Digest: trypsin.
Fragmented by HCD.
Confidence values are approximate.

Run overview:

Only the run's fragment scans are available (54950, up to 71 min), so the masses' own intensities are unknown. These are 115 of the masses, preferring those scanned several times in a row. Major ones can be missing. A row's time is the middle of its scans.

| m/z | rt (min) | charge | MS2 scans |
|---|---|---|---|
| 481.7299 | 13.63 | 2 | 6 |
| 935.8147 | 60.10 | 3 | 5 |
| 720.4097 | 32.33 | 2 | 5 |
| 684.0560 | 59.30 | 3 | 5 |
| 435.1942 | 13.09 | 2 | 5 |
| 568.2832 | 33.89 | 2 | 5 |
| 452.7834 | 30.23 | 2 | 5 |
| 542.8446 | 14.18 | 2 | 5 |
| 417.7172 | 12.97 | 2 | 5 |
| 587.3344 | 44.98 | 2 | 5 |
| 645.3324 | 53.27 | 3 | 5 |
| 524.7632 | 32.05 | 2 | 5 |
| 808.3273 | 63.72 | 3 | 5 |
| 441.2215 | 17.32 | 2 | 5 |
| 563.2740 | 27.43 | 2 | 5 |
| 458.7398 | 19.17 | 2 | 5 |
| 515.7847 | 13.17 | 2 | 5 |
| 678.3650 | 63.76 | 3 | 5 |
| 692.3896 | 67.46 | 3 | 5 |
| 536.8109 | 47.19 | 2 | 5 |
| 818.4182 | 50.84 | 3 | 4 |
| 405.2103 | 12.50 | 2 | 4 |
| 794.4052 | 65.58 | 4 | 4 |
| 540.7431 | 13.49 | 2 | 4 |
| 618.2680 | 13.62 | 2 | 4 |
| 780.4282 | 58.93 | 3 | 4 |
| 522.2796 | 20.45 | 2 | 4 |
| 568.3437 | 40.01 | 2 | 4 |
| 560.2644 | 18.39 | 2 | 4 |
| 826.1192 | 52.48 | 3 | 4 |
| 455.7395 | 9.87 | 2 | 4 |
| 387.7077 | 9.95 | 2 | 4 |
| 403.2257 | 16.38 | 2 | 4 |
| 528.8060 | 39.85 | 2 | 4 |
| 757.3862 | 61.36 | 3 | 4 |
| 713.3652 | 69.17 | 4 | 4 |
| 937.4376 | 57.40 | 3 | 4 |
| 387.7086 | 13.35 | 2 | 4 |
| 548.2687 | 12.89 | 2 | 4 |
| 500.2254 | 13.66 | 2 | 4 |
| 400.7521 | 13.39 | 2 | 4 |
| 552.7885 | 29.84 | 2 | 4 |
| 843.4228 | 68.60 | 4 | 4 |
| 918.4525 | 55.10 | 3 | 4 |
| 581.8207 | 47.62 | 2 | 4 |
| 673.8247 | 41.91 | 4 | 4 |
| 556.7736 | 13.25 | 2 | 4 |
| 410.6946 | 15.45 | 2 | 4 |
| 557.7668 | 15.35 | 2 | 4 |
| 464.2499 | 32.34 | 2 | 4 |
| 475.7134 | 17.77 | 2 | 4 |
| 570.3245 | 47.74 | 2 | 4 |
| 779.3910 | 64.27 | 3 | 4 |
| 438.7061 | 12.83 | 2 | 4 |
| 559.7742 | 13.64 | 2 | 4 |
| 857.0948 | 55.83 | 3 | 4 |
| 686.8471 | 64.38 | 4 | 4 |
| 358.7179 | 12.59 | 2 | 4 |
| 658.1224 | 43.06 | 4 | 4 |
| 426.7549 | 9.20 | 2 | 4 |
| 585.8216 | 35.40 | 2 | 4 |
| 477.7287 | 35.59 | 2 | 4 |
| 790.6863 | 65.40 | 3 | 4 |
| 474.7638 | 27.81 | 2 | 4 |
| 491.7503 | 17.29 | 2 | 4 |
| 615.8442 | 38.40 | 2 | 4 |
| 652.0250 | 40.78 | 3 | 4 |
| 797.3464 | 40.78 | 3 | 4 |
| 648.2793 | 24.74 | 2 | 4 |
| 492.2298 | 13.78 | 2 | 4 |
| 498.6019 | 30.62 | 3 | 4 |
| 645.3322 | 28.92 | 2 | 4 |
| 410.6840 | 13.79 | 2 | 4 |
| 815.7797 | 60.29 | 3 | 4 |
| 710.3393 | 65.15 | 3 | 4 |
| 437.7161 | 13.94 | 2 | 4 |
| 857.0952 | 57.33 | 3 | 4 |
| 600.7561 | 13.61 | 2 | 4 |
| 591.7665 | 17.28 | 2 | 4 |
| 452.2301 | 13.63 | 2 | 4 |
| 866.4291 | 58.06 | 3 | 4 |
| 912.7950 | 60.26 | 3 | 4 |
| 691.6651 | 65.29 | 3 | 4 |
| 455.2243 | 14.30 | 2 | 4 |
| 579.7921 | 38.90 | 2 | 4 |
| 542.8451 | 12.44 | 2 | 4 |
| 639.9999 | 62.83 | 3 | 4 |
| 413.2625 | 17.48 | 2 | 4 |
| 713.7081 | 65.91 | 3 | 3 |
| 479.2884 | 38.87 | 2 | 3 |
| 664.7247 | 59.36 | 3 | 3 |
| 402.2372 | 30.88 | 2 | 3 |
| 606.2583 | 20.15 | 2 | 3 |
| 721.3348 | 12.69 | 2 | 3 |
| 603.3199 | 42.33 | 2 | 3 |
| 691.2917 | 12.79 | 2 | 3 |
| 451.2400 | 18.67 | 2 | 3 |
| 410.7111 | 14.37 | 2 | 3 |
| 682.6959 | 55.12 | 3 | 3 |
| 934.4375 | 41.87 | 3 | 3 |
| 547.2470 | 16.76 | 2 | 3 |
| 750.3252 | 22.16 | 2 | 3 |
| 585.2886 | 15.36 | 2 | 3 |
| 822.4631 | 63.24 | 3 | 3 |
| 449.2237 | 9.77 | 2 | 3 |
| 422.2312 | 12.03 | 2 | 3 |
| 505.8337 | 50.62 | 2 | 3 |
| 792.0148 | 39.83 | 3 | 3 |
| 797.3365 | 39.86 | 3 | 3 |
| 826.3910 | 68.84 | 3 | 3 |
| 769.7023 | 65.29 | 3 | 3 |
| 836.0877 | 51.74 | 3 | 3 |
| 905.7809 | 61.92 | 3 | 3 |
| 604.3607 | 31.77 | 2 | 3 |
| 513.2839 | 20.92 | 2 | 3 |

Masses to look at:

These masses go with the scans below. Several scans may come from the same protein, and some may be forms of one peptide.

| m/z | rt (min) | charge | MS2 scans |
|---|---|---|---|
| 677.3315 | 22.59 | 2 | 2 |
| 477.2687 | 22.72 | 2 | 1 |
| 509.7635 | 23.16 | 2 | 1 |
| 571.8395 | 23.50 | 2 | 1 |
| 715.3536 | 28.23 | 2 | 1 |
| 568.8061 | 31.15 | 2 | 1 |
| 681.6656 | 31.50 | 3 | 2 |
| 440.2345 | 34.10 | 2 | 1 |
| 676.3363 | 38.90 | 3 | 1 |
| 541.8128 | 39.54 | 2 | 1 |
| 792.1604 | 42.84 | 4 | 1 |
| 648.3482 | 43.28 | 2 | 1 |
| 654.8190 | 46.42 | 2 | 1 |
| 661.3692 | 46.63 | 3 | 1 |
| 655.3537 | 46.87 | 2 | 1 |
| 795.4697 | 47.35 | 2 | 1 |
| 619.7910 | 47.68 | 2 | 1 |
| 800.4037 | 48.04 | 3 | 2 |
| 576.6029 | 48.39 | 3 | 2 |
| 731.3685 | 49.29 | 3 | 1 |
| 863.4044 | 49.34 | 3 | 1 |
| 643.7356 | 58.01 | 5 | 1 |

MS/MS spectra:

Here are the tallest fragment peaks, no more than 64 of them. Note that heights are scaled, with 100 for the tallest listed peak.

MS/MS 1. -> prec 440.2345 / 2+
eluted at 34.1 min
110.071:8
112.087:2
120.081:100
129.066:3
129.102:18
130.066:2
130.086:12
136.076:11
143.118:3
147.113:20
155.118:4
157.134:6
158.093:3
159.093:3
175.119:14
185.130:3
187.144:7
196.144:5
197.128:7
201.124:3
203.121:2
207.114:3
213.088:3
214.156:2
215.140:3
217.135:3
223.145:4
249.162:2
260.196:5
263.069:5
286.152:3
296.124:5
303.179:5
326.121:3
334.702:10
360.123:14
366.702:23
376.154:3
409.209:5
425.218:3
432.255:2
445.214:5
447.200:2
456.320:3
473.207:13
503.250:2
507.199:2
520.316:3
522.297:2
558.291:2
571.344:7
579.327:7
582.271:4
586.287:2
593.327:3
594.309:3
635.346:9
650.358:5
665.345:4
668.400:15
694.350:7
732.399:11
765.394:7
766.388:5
Peak annotations:
F immonium 120.081
y6++ 366.702
y1 147.113
y1-H2O 129.102
y6-CH4SO 668.400
PDM(+15.99) internal 360.123
PDM(+15.99)I internal 473.207
y1-NH3 130.086
y6 732.399
y6-CH4SO++ 334.702
y5 635.346
y5-CH4SO 571.344
y2 260.196
DM(+15.99) internal 263.069
y4 520.316
PD internal 213.088
a2 217.135
y4-CH4SO 456.320
DM(+15.99)I internal 376.154
b4 507.199
PDM(+15.99)II internal 586.287
Best candidate: FPDM(+15.99)IIK, almost certain

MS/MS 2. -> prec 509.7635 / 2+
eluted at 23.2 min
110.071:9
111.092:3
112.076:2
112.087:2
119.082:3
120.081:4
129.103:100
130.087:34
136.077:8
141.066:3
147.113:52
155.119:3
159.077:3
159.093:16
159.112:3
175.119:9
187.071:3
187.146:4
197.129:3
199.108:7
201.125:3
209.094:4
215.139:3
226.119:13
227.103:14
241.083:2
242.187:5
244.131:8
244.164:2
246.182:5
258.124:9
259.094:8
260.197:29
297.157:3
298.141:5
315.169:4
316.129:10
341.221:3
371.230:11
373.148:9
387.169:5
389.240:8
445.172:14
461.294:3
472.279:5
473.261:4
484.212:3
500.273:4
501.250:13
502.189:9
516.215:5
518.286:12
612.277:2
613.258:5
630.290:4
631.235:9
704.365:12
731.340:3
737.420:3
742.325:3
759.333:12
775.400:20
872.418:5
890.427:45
Peak annotations:
y1-H2O 129.103
y1 147.113
y7 890.427
y1-NH3 130.087
y2 260.197
y6 775.400
W immonium 159.093
b2-NH3 227.103
WEE internal 445.172
b4 501.250
b2-H2O 226.119
b6 759.333
y4 518.286
y5 704.365
y3-H2O 371.230
WE internal 316.129
AW internal 258.124
b2 244.131
y3 389.240
EE internal 259.094
b7 872.418
AWE internal 387.169
b3-NH3 298.141
b5-NH3 613.258
y2-H2O 242.187
b5 630.290
y4-H2O 500.273
b3 315.169
DA-CO internal 159.077
a6 731.340
DA internal 187.071
b3-H2O 297.157
EE-H2O internal 241.083
b5-H2O 612.277
Best candidate: KDAWEELK, almost certain

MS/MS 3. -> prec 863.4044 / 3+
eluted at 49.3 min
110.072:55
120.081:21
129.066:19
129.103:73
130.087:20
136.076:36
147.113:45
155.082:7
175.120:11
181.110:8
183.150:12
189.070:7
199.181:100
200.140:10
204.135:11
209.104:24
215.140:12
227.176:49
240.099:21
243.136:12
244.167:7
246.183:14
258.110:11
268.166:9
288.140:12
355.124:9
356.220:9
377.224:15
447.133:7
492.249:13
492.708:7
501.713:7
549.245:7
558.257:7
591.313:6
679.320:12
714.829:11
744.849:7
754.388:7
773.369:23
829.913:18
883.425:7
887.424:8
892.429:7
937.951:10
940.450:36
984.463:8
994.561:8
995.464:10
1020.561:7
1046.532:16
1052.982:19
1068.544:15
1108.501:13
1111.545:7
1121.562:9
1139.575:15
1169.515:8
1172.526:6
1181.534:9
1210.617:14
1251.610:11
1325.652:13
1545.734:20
Peak annotations:
a2 199.181
y1-H2O 129.103
b2 227.176
y1 147.113
Y immonium 136.076
y8 940.450
y14++ 773.369
EQ-H2O internal 240.099
y1-NH3 130.087
y14 1545.734
y19++ 1052.982
y15++ 829.913
y9 1068.544
y10 1139.575
y3 377.224
y11 1210.617
y2 246.183
y4 492.249
y12 1325.652
y20-NH3++ 1108.501
LE internal 243.136
LE-CO internal 215.140
EQ internal 258.110
y17++ 937.951
y18++ 995.464
AK internal 200.140
y21++ 1181.534
y10-H2O 1121.562
b3 356.220
y16++ 887.424
y6 754.388
y7 883.425
y21-H2O++ 1172.526
y5 591.313
Best candidate: LLEQDDTDLGYDAAKGEYVDMVK, almost certain

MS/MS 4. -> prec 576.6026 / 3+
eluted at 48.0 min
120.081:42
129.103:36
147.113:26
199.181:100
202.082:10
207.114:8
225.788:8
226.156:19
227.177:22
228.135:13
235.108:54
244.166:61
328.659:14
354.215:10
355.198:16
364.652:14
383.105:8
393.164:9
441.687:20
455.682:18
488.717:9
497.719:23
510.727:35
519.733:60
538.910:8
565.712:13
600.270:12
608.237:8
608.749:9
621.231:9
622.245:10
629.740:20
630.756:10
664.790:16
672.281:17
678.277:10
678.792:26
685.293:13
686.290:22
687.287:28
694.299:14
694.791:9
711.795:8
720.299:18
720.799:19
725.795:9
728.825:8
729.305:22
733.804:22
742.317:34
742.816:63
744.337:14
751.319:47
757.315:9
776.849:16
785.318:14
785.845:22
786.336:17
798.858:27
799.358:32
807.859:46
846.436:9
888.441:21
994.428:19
Peak annotations:
a2 199.181
y13-NH3++ 742.816
y2 244.166
SF internal 235.108
y13++ 751.319
y14++ 807.859
F immonium 120.081
y1-H2O 129.103
y13-H2O++ 742.317
y14-NH3++ 799.358
y14-H2O++ 798.858
y1 147.113
b2 227.177
y2-H2O 226.156
y3-NH3 355.198
b7 785.318
y12++ 694.299
LN internal 228.135
y12-H2O++ 685.293
y3-H2O 354.215
NS internal 202.082
y7 846.436
SF-CO internal 207.114
y14+++ 538.910
Best candidate: LLNSFDGPPTFEQPK with a calcium ion in place of two protons (+37.947 Da) (unlocalised), highly likely

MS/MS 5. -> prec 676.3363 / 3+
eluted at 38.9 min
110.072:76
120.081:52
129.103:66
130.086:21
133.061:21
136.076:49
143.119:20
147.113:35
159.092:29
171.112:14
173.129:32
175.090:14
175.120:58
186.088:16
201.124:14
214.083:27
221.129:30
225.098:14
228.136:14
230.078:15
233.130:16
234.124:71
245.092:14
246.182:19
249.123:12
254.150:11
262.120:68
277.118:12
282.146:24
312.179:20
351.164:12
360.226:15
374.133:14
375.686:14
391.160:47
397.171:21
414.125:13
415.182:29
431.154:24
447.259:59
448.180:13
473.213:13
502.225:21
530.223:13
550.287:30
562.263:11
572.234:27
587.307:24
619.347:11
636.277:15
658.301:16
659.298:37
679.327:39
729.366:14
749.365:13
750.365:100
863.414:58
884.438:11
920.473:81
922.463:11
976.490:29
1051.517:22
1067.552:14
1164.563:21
Peak annotations:
y6 750.365
y8 920.473
H immonium 110.072
b7 863.414
y1 175.120
F immonium 120.081
Y immonium 136.076
y5 679.327
y4 550.287
a2 221.129
b8 976.490
y9 1051.517
b10 1164.563
GI-CO internal 143.119
y2 312.179
b5 636.277
SH internal 225.098
GI internal 171.112
y6++ 375.686
LN internal 228.136
b6 749.365
b4 473.213
b2 249.123
Best candidate: TFSHYLNLMGIAETHHR, almost certain

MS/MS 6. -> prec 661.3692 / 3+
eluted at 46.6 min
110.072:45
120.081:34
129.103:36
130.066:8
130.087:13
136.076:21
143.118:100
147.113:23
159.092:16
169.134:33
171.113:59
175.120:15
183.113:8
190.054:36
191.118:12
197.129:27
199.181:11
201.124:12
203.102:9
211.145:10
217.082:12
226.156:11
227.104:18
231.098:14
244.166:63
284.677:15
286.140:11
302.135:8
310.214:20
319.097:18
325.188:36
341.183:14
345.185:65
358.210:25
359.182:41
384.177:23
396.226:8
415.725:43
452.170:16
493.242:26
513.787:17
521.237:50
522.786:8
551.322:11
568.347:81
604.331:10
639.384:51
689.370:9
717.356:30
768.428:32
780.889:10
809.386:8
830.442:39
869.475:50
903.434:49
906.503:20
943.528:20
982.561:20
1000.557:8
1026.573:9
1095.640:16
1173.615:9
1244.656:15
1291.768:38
Peak annotations:
y5 568.347
y2 244.166
y6 639.384
y8 869.475
H immonium 110.072
y12 1291.768
PLN internal 325.188
y1-H2O 129.103
y7 768.428
y3 358.210
y1 147.113
y9 982.561
PVL internal 310.214
y10 1095.640
y5++ 284.677
y3-NH3 341.183
y1-NH3 130.087
y5-NH3 551.322
y2-H2O 226.156
TEA internal 302.135
APLN internal 396.226
b9 1000.557
Best candidate: VVPEEHPVLLTEAPLNPK, almost certain

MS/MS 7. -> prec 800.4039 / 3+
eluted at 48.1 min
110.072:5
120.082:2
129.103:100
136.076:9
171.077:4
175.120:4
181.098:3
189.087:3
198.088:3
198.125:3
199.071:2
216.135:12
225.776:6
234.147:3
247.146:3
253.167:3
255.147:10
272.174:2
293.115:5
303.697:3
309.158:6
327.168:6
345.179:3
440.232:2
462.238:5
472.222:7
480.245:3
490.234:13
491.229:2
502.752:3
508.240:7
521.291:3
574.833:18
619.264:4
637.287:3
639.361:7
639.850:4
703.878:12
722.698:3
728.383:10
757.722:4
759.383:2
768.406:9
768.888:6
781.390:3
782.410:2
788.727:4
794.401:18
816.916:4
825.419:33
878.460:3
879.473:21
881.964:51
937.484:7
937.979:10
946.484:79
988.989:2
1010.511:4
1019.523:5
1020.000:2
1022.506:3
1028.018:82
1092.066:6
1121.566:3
Peak annotations:
y16++ 1028.018
y15++ 946.484
y14++ 881.964
y13++ 825.419
y7 879.473
precursor-H2O+++ 794.401
y9++ 574.833
b4-H2O 490.234
SK internal 216.135
y11++ 703.878
y15-NH3++ 937.979
y2-NH3 255.147
y17+++ 728.383
y12++ 768.406
Y immonium 136.076
b4 508.240
y15-H2O++ 937.484
y10++ 639.361
y17++ 1092.066
b3-H2O 327.168
YE internal 293.115
y16-NH3++ 1019.523
y1 175.120
b5-H2O 619.264
y13-NH3++ 816.916
a2 189.087
SK-H2O internal 198.125
b5 637.287
a4 480.245
b3 345.179
y7++ 440.232
y12-H2O++ 759.383
F immonium 120.082
b2-H2O 199.071
y2 272.174
y6 782.410
Best candidate: ESKYELNEEELRPYFSLPR, almost certain

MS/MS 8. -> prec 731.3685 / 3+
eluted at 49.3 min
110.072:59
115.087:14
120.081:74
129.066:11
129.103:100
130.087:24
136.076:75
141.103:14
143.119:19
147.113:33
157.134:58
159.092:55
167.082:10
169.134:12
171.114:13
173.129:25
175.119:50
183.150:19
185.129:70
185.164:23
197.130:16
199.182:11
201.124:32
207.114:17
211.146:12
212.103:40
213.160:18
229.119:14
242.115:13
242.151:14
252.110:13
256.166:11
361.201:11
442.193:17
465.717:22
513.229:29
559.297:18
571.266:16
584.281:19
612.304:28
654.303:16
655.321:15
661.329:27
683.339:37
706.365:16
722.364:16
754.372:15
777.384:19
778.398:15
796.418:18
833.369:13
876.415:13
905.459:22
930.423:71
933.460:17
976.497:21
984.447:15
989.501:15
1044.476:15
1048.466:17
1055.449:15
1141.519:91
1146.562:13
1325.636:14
Peak annotations:
y9 1141.519
Y immonium 136.076
y7 930.423
b2 185.129
H immonium 110.072
a2 157.134
W immonium 159.092
y1 175.119
PGSAEA internal 513.229
y4 661.329
y7++ 465.717
PGSAE internal 442.193
y9++ 571.266
y8 1044.476
y11 1325.636
AVA internal 242.151
y6 833.369
PGS internal 242.115
b3 256.166
y2 361.201
Best candidate: ALAPGSAEAVALPNPGDYHWR, almost certain

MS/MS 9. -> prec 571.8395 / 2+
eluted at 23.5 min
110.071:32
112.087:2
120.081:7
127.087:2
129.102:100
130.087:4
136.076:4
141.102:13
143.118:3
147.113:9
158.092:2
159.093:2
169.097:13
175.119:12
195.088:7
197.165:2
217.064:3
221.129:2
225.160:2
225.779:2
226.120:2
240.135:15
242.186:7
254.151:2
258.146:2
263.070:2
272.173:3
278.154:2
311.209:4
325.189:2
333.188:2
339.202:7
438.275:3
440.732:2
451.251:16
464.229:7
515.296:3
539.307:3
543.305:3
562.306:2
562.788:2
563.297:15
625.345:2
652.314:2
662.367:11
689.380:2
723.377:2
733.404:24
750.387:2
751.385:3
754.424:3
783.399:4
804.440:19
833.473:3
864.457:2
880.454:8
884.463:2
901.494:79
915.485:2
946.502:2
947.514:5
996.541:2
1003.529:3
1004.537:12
Peak annotations:
y9 901.494
y7 733.404
y8 804.440
y9++ 451.251
y5 563.297
PAA internal 240.135
y1 175.119
y6 662.367
y4 464.229
b2 242.186
PAAV internal 339.202
PAAVV internal 438.275
y10++ 515.296
b2-NH3 225.160
y3 333.188
R-NH3 immonium 112.087
y1-NH3 158.092
y9-NH3 884.463
Best candidate: LKPAAVVMGTR, almost certain

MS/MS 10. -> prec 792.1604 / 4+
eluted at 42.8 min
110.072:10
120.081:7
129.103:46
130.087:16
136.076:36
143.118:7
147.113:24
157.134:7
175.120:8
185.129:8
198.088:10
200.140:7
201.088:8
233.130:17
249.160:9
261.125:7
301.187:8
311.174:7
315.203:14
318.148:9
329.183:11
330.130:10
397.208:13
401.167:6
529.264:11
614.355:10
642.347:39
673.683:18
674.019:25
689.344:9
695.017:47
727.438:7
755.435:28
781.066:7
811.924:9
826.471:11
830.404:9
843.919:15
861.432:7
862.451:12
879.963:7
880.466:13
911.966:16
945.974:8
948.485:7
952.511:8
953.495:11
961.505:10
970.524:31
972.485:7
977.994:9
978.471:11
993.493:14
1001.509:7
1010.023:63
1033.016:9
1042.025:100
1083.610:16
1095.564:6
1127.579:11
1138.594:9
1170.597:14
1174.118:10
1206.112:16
Peak annotations:
y18++ 1042.025
y18-CH4SO++ 1010.023
y18+++ 695.017
y1-H2O 129.103
b6 642.347
Y immonium 136.076
b10 970.524
b7 755.435
y1 147.113
PY-CO internal 233.130
y1-NH3 130.087
y16++ 911.966
y22++ 1206.112
b11 1083.610
y17++ 993.493
y21++ 1170.597
y16-CH4SO++ iso1 880.466
y3 397.208
b5 529.264
b3 329.183
b10-NH3 953.495
b8 826.471
AEE internal 330.130
a6 614.355
y22-CH4SO++ 1174.118
y18-H2O++ 1033.016
y21-CH4SO++ 1138.594
a3 301.187
AL internal 185.129
b10-H2O 952.511
AE internal 201.088
b2 200.140
PY internal 261.125
AL-CO internal 157.134
y16-CH4SO++ 879.963
b3-H2O 311.174
a7 727.438
y15++ 861.432
AEEA internal 401.167
Best candidate: KAEEALLASGLPYTIVRPGGM(+15.99)ERPTDSYK, highly likely

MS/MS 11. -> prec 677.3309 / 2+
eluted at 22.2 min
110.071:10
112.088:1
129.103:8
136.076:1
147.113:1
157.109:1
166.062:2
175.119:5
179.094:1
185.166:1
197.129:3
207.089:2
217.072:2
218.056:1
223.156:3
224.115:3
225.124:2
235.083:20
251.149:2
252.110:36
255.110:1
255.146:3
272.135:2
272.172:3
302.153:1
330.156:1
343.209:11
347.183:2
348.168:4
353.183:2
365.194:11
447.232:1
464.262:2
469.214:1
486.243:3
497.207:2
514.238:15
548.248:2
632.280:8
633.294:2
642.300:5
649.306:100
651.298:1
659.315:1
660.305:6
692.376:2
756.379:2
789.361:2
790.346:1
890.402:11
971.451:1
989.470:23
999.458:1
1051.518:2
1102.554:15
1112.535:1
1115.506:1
Peak annotations:
b2 252.110
y8 989.470
b2-NH3 235.083
y9 1102.554
y7 890.402
b3 365.194
H immonium 110.071
y1 175.119
b3-NH3 348.168
y2-NH3 255.146
a2 224.115
HI-CO internal 223.156
y2 272.172
b3-H2O 347.183
b4 464.262
HI internal 251.149
y6 789.361
y1-H2O 157.109
y8-H2O 971.451
R-NH3 immonium 112.088
b4-NH3 447.232
Best candidate: NHIVTDWDTPR, almost certain

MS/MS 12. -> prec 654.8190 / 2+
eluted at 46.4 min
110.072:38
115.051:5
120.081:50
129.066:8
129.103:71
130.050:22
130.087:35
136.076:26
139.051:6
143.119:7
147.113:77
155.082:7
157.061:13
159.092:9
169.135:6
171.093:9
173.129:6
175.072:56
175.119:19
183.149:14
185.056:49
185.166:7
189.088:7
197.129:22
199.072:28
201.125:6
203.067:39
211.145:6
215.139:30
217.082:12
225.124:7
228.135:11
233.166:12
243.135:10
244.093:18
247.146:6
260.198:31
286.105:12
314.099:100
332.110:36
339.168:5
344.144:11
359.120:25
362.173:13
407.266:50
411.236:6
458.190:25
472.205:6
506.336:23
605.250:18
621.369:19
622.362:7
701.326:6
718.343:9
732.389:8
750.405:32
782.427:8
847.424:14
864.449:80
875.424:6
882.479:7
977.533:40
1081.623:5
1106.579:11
Peak annotations:
b3-H2O 314.099
y7 864.449
y1 147.113
y1-H2O 129.103
a2 175.072
y3 407.266
F immonium 120.081
b2-H2O 185.056
y8 977.533
b2 203.067
b3 332.110
y1-NH3 130.087
y6 750.405
y2 260.198
EL-CO internal 215.139
SE-H2O internal 199.072
NEDV internal 458.190
NED internal 359.120
y4 506.336
NE internal 244.093
y7-NH3 847.424
DVF internal 362.173
SE internal 217.082
y9 1106.579
LN internal 228.135
EDV internal 344.144
EL internal 243.135
y6-H2O 732.389
EL-H2O internal 225.124
SE-CO internal 189.088
LNED internal 472.205
VF internal 247.146
Best candidate: DSELNEDVFIK, almost certain

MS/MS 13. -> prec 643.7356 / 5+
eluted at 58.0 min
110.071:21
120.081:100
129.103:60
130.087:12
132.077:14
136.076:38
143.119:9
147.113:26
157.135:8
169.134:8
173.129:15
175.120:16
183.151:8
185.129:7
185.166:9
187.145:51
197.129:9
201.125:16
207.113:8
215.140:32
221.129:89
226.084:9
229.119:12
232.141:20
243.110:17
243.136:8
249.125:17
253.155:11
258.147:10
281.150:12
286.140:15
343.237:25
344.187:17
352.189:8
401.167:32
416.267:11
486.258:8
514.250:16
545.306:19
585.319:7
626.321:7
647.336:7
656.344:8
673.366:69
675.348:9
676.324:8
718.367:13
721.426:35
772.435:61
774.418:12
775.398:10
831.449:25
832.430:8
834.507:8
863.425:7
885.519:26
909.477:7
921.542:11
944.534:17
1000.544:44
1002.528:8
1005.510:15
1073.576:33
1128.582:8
Peak annotations:
F immonium 120.081
a2 221.129
y1-H2O 129.103
Y immonium 136.076
y6 721.426
y1 147.113
y3 343.237
H immonium 110.071
b2 249.125
y1-NH3 130.087
y8 921.542
y7 834.507
b7 832.430
Best candidate: TFNQIEVKPEM(+15.99)ISHYLAEFSISYKPVK, highly likely
Likely co-fragmented peptide: DGLDLVQEAIGR, 2+, precursor 643.34. Ions: y1 175.120, y2 232.141, b3 286.140, b4 401.167, b5 514.250, y5 545.306, y6 673.366, y7 772.435, y8 885.519, y9 1000.544

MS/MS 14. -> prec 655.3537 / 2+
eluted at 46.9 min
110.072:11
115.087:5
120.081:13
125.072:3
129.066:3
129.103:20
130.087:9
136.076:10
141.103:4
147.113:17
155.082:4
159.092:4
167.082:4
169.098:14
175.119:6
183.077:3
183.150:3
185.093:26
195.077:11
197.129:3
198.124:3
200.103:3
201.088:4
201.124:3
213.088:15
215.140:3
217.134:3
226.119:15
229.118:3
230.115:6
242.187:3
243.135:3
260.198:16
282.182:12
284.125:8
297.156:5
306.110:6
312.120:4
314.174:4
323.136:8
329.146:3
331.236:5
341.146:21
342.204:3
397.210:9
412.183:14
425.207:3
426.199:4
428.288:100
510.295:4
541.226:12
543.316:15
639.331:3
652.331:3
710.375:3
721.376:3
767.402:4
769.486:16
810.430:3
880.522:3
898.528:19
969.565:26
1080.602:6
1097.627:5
Peak annotations:
y4 428.288
y9 969.565
a2 185.093
b3 341.146
y1-H2O 129.103
y8 898.528
y1 147.113
y7 769.486
y2 260.198
PQ internal 226.119
y5 543.316
b2 213.088
b4 412.183
PA internal 169.098
b5 541.226
PAL internal 282.182
b2-H2O 195.077
IDPA internal 397.210
y1-NH3 130.087
DPA internal 284.125
b3-H2O 323.136
y10-NH3 1080.602
PQA internal 297.156
y10 1097.627
y3 331.236
b7 767.402
AE internal 201.088
PQAE internal 426.199
PA-CO internal 141.103
AEL internal 314.174
ID-CO internal 201.124
QA internal 200.103
y2-H2O 242.187
LID internal 342.204
AE-H2O internal 183.077
EL internal 243.135
ID internal 229.118
PQ-CO internal 198.124
y8-H2O 880.522
EL-CO internal 215.140
QAE internal 329.146
Best candidate: DPQAELIDPALK, almost certain

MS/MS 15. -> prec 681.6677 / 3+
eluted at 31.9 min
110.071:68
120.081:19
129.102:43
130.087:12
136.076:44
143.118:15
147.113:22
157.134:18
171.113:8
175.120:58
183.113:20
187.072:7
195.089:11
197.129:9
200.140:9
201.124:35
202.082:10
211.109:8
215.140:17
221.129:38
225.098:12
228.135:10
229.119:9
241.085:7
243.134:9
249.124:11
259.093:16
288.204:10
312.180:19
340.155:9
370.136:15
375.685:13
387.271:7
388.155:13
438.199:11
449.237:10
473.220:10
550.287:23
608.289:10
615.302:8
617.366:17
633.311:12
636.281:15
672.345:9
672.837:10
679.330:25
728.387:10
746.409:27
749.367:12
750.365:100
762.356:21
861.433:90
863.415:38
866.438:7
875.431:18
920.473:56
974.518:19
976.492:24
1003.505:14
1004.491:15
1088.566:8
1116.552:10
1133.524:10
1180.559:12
Compared with scan 5, this peptide measures about 15.99 Da heavier. Recurring here: that scan's b8, y1, y2, y4, y5, y6, y6++ and y8. Moved by the same mass: that scan's b10 to 1180.559.
Peak annotations:
y6 750.365
H immonium 110.071
y1 175.120
y8 920.473
Y immonium 136.076
b7 863.415
a2 221.129
y5 679.330
b8 976.492
y4 550.287
y2 312.180
F immonium 120.081
GI-CO internal 143.118
b5 636.281
y9-CH4SO 1003.505
y6++ 375.685
b6 749.367
b10 1180.559
SH internal 225.098
b2 249.124
LN internal 228.135
y3 449.237
b10-CH4SO 1116.552
a5 608.289
b4 473.220
LN-CO internal 200.140
GI internal 171.113
Best candidate: TFSHYLNLM(+15.99)GIAETHHR, almost certain

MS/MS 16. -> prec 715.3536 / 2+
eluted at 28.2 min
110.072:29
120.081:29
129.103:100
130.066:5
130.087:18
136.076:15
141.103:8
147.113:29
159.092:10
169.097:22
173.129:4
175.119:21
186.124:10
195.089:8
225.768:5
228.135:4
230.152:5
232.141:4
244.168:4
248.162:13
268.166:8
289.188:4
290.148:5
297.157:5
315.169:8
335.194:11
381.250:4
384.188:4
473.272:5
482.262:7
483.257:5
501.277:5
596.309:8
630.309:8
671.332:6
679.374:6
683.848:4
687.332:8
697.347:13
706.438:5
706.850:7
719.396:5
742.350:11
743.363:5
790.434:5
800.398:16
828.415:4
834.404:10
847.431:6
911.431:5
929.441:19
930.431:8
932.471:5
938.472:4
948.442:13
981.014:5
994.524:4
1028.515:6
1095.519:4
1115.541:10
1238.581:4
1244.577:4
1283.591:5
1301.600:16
Peak annotations:
y1-H2O 129.103
y1 147.113
F immonium 120.081
b2-NH3 169.097
y8 929.441
y1-NH3 130.087
y12 1301.600
y7 800.398
b9 948.442
y2 248.162
y3 335.194
b2 186.124
b8 834.404
y10 1115.541
b6 630.309
b7 687.332
b9-H2O 930.431
y5 596.309
b3 315.169
y4 482.262
precursor-NH3++ 706.850
y9 1028.515
b3-H2O 297.157
y8-H2O 911.431
y6 743.363
y2-H2O 230.152
b5-H2O 483.257
b12 1283.591
y11 1244.577
b10 1095.519
b4-H2O 384.188
Best candidate: KGESVEGFNFSTK, almost certain

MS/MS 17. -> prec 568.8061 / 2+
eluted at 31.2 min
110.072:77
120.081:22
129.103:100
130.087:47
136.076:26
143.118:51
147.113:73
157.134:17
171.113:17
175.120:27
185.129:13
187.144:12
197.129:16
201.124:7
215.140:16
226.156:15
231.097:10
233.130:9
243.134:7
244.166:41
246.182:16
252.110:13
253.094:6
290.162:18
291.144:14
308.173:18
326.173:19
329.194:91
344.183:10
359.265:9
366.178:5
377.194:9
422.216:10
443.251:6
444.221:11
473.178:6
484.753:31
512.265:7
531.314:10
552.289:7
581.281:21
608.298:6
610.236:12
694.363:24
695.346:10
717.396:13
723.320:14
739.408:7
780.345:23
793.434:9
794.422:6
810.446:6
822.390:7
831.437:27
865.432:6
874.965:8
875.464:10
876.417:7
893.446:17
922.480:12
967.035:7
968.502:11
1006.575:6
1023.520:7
Peak annotations:
y3 329.194
H immonium 110.072
y1 175.120
y6 694.363
y5 581.281
b3-H2O 326.173
b2-H2O 197.129
b2 215.140
y5++ 291.144
y8 922.480
a2 187.144
y4 444.221
b3 344.183
y7 793.434
y9++ 512.265
y9 1023.520
b4 443.251
IHD internal 366.178
Best candidate: ITEVIHDPGR, almost certain

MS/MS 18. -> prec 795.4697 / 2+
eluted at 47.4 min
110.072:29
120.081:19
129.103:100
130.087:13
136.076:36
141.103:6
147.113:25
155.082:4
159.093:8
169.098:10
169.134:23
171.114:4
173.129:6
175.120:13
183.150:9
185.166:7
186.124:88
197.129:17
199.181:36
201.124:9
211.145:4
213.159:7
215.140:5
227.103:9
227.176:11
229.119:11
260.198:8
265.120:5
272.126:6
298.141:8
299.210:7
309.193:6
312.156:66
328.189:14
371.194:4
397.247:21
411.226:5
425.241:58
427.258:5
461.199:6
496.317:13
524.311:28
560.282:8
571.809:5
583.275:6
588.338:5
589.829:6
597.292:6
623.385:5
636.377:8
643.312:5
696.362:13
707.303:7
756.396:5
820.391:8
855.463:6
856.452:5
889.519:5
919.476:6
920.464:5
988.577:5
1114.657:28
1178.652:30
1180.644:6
Peak annotations:
y1-H2O 129.103
Y immonium 136.076
a2 199.181
y10 1178.652
y10-CH4SO 1114.657
y1 147.113
y1-NH3 130.087
b2 227.176
y2 260.198
y10++ 589.829
b8-NH3 855.463
Best candidate: LIGKPEAYVM(+15.99)IVLK, highly likely

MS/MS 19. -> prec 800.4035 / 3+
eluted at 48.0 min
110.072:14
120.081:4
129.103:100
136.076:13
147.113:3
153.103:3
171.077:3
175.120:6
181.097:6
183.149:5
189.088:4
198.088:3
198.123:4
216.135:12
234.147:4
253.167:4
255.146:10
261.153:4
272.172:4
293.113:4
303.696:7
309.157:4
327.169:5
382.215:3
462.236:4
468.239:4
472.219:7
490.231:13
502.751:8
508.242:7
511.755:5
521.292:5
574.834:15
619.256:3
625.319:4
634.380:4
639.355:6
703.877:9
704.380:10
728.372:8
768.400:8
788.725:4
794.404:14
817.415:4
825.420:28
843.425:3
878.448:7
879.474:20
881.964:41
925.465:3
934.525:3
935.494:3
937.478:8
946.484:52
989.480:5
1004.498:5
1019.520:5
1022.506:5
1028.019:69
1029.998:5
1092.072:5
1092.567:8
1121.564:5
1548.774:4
The same precursor as scan 7 and at about the same time. The peaks in common include that scan's y10++, y11++, y12++, y13++, y14++, y15++, y16++ and y17++.
Peak annotations:
y16++ 1028.019
y15++ 946.484
y14++ 881.964
y13++ 825.420
y7 879.474
y9++ 574.834
precursor-H2O+++ 794.404
b4-H2O 490.231
Y immonium 136.076
SK internal 216.135
y11++ iso1 704.380
y2-NH3 255.146
y11++ 703.877
y12++ 768.400
y15-H2O++ 937.478
y17++ iso1 1092.567
b4 508.242
y10++ 639.355
y1 175.120
b3-H2O 327.169
y17++ 1092.072
y2 272.172
YE internal 293.113
F immonium 120.081
SK-H2O internal 198.123
a2 189.088
Best candidate: ESKYELNEEELRPYFSLPR, almost certain

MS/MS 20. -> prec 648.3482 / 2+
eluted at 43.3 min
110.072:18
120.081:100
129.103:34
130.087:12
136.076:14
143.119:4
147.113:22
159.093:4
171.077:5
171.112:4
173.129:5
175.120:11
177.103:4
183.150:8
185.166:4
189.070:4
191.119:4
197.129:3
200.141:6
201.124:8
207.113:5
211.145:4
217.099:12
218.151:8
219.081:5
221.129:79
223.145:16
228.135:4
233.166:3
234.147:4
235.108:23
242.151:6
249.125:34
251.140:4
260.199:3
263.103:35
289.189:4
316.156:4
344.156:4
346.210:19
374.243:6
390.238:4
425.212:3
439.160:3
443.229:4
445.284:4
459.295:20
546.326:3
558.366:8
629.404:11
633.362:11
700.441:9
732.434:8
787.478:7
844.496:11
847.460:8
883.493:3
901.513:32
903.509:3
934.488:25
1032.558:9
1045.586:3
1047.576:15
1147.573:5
Peak annotations:
F immonium 120.081
a2 221.129
b2 249.125
y1-H2O 129.103
y9 934.488
y1 147.113
y10 1047.576
y1-NH3 130.087
y6 633.362
y7 732.434
y8 847.460
LS internal 201.124
y3 374.243
NL-CO internal 200.141
LS-CO internal 173.129
y4 445.284
NL internal 228.135
y2 260.199
y5 546.326
Best candidate: TFLSDVSTANLK, almost certain

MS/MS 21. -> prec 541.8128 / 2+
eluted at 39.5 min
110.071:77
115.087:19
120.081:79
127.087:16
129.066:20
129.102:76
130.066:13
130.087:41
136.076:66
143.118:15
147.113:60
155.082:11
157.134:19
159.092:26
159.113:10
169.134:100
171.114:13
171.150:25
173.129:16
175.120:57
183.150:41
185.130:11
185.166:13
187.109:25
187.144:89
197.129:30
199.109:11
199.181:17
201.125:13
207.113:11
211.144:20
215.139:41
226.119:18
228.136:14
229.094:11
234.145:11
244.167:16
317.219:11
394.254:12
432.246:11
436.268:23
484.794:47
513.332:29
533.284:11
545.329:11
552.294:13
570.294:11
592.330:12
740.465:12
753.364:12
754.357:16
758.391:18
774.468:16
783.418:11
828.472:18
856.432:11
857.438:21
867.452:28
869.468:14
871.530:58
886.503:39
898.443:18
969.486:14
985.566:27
Peak annotations:
a2 169.134
y1-H2O 129.102
y1 147.113
y1-NH3 130.087
y8 886.503
b2 197.129
y9 985.566
y8-NH3 869.468
y5 545.329
y3 317.219
y4 432.246
Best candidate: PVNNLLDAVK, almost certain

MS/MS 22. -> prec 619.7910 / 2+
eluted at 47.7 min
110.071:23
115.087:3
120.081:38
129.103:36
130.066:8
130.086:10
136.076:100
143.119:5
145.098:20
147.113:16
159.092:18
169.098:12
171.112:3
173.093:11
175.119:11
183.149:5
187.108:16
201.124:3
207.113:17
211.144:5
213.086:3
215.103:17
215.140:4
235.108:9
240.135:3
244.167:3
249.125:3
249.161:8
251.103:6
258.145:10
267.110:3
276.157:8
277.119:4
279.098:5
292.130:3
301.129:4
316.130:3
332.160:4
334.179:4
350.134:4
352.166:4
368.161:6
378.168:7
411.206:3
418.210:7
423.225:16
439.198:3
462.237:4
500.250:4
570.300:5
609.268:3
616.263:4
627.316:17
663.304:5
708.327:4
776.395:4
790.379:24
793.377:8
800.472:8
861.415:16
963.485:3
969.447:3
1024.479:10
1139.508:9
Peak annotations:
Y immonium 136.076
F immonium 120.081
y1-H2O 129.103
y6 790.379
b2 215.103
YA-CO internal 207.113
y5 627.316
y1 147.113
y3 423.225
y7 861.415
a2 187.108
y2-H2O 258.145
y8 1024.479
y1-NH3 130.086
YA internal 235.108
y9 1139.508
y2 276.157
b3 378.168
YGF internal 368.161
DY-CO internal 251.103
DY internal 279.098
GFF internal 352.166
DYA internal 350.134
FE internal 277.119
AYG internal 292.130
FE-CO internal 249.125
AYGF internal 439.198
Best candidate: VDYAYGFFEK, almost certain

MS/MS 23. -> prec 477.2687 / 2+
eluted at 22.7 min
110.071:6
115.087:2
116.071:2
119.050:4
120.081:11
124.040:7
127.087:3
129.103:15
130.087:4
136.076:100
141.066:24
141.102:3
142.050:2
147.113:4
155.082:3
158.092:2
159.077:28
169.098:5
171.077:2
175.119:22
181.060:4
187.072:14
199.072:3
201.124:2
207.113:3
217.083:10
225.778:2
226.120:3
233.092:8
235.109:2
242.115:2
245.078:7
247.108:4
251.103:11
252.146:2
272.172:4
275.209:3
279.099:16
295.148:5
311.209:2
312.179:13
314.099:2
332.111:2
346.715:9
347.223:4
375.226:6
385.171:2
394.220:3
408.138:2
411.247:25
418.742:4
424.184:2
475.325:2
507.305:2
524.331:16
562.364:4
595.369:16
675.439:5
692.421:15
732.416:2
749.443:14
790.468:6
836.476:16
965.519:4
Peak annotations:
Y immonium 136.076
b2 279.099
y1-H2O 129.103
a2 251.103
y7 790.468
y6 675.439
y1 147.113
y5 562.364
y1-NH3 130.087
y2 275.209
y4 475.325
Best candidate: YDLSSLKK, highly likely

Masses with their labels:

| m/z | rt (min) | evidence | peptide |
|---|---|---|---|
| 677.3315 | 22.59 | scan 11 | NHIVTDWDTPR |
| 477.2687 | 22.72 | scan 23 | YDLSSLKK |
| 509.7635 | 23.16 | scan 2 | KDAWEELK |
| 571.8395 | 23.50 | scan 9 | LKPAAVVMGTR |
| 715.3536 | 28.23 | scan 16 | KGESVEGFNFSTK |
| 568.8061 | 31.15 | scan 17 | ITEVIHDPGR |
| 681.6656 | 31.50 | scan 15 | TFSHYLNLM(+15.99)GIAETHHR |
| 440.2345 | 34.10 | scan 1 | FPDM(+15.99)IIK |
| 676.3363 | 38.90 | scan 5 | TFSHYLNLMGIAETHHR |
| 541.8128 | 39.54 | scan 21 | PVNNLLDAVK |
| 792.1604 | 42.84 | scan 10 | KAEEALLASGLPYTIVRPGGM(+15.99)ERPTDSYK |
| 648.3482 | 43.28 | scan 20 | TFLSDVSTANLK |
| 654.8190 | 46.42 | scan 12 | DSELNEDVFIK |
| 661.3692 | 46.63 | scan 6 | VVPEEHPVLLTEAPLNPK |
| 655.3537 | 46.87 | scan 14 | DPQAELIDPALK |
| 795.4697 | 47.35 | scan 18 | LIGKPEAYVM(+15.99)IVLK |
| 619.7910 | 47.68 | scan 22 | VDYAYGFFEK |
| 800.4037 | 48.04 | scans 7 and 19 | ESKYELNEEELRPYFSLPR |
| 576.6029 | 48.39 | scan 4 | LLNSFDGPPTFEQPK with a calcium ion in place of two protons (+37.947 Da) (unlocalised) |
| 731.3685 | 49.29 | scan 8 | ALAPGSAEAVALPNPGDYHWR |
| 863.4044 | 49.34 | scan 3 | LLEQDDTDLGYDAAKGEYVDMVK |
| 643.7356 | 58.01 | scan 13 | TFNQIEVKPEM(+15.99)ISHYLAEFSISYKPVK |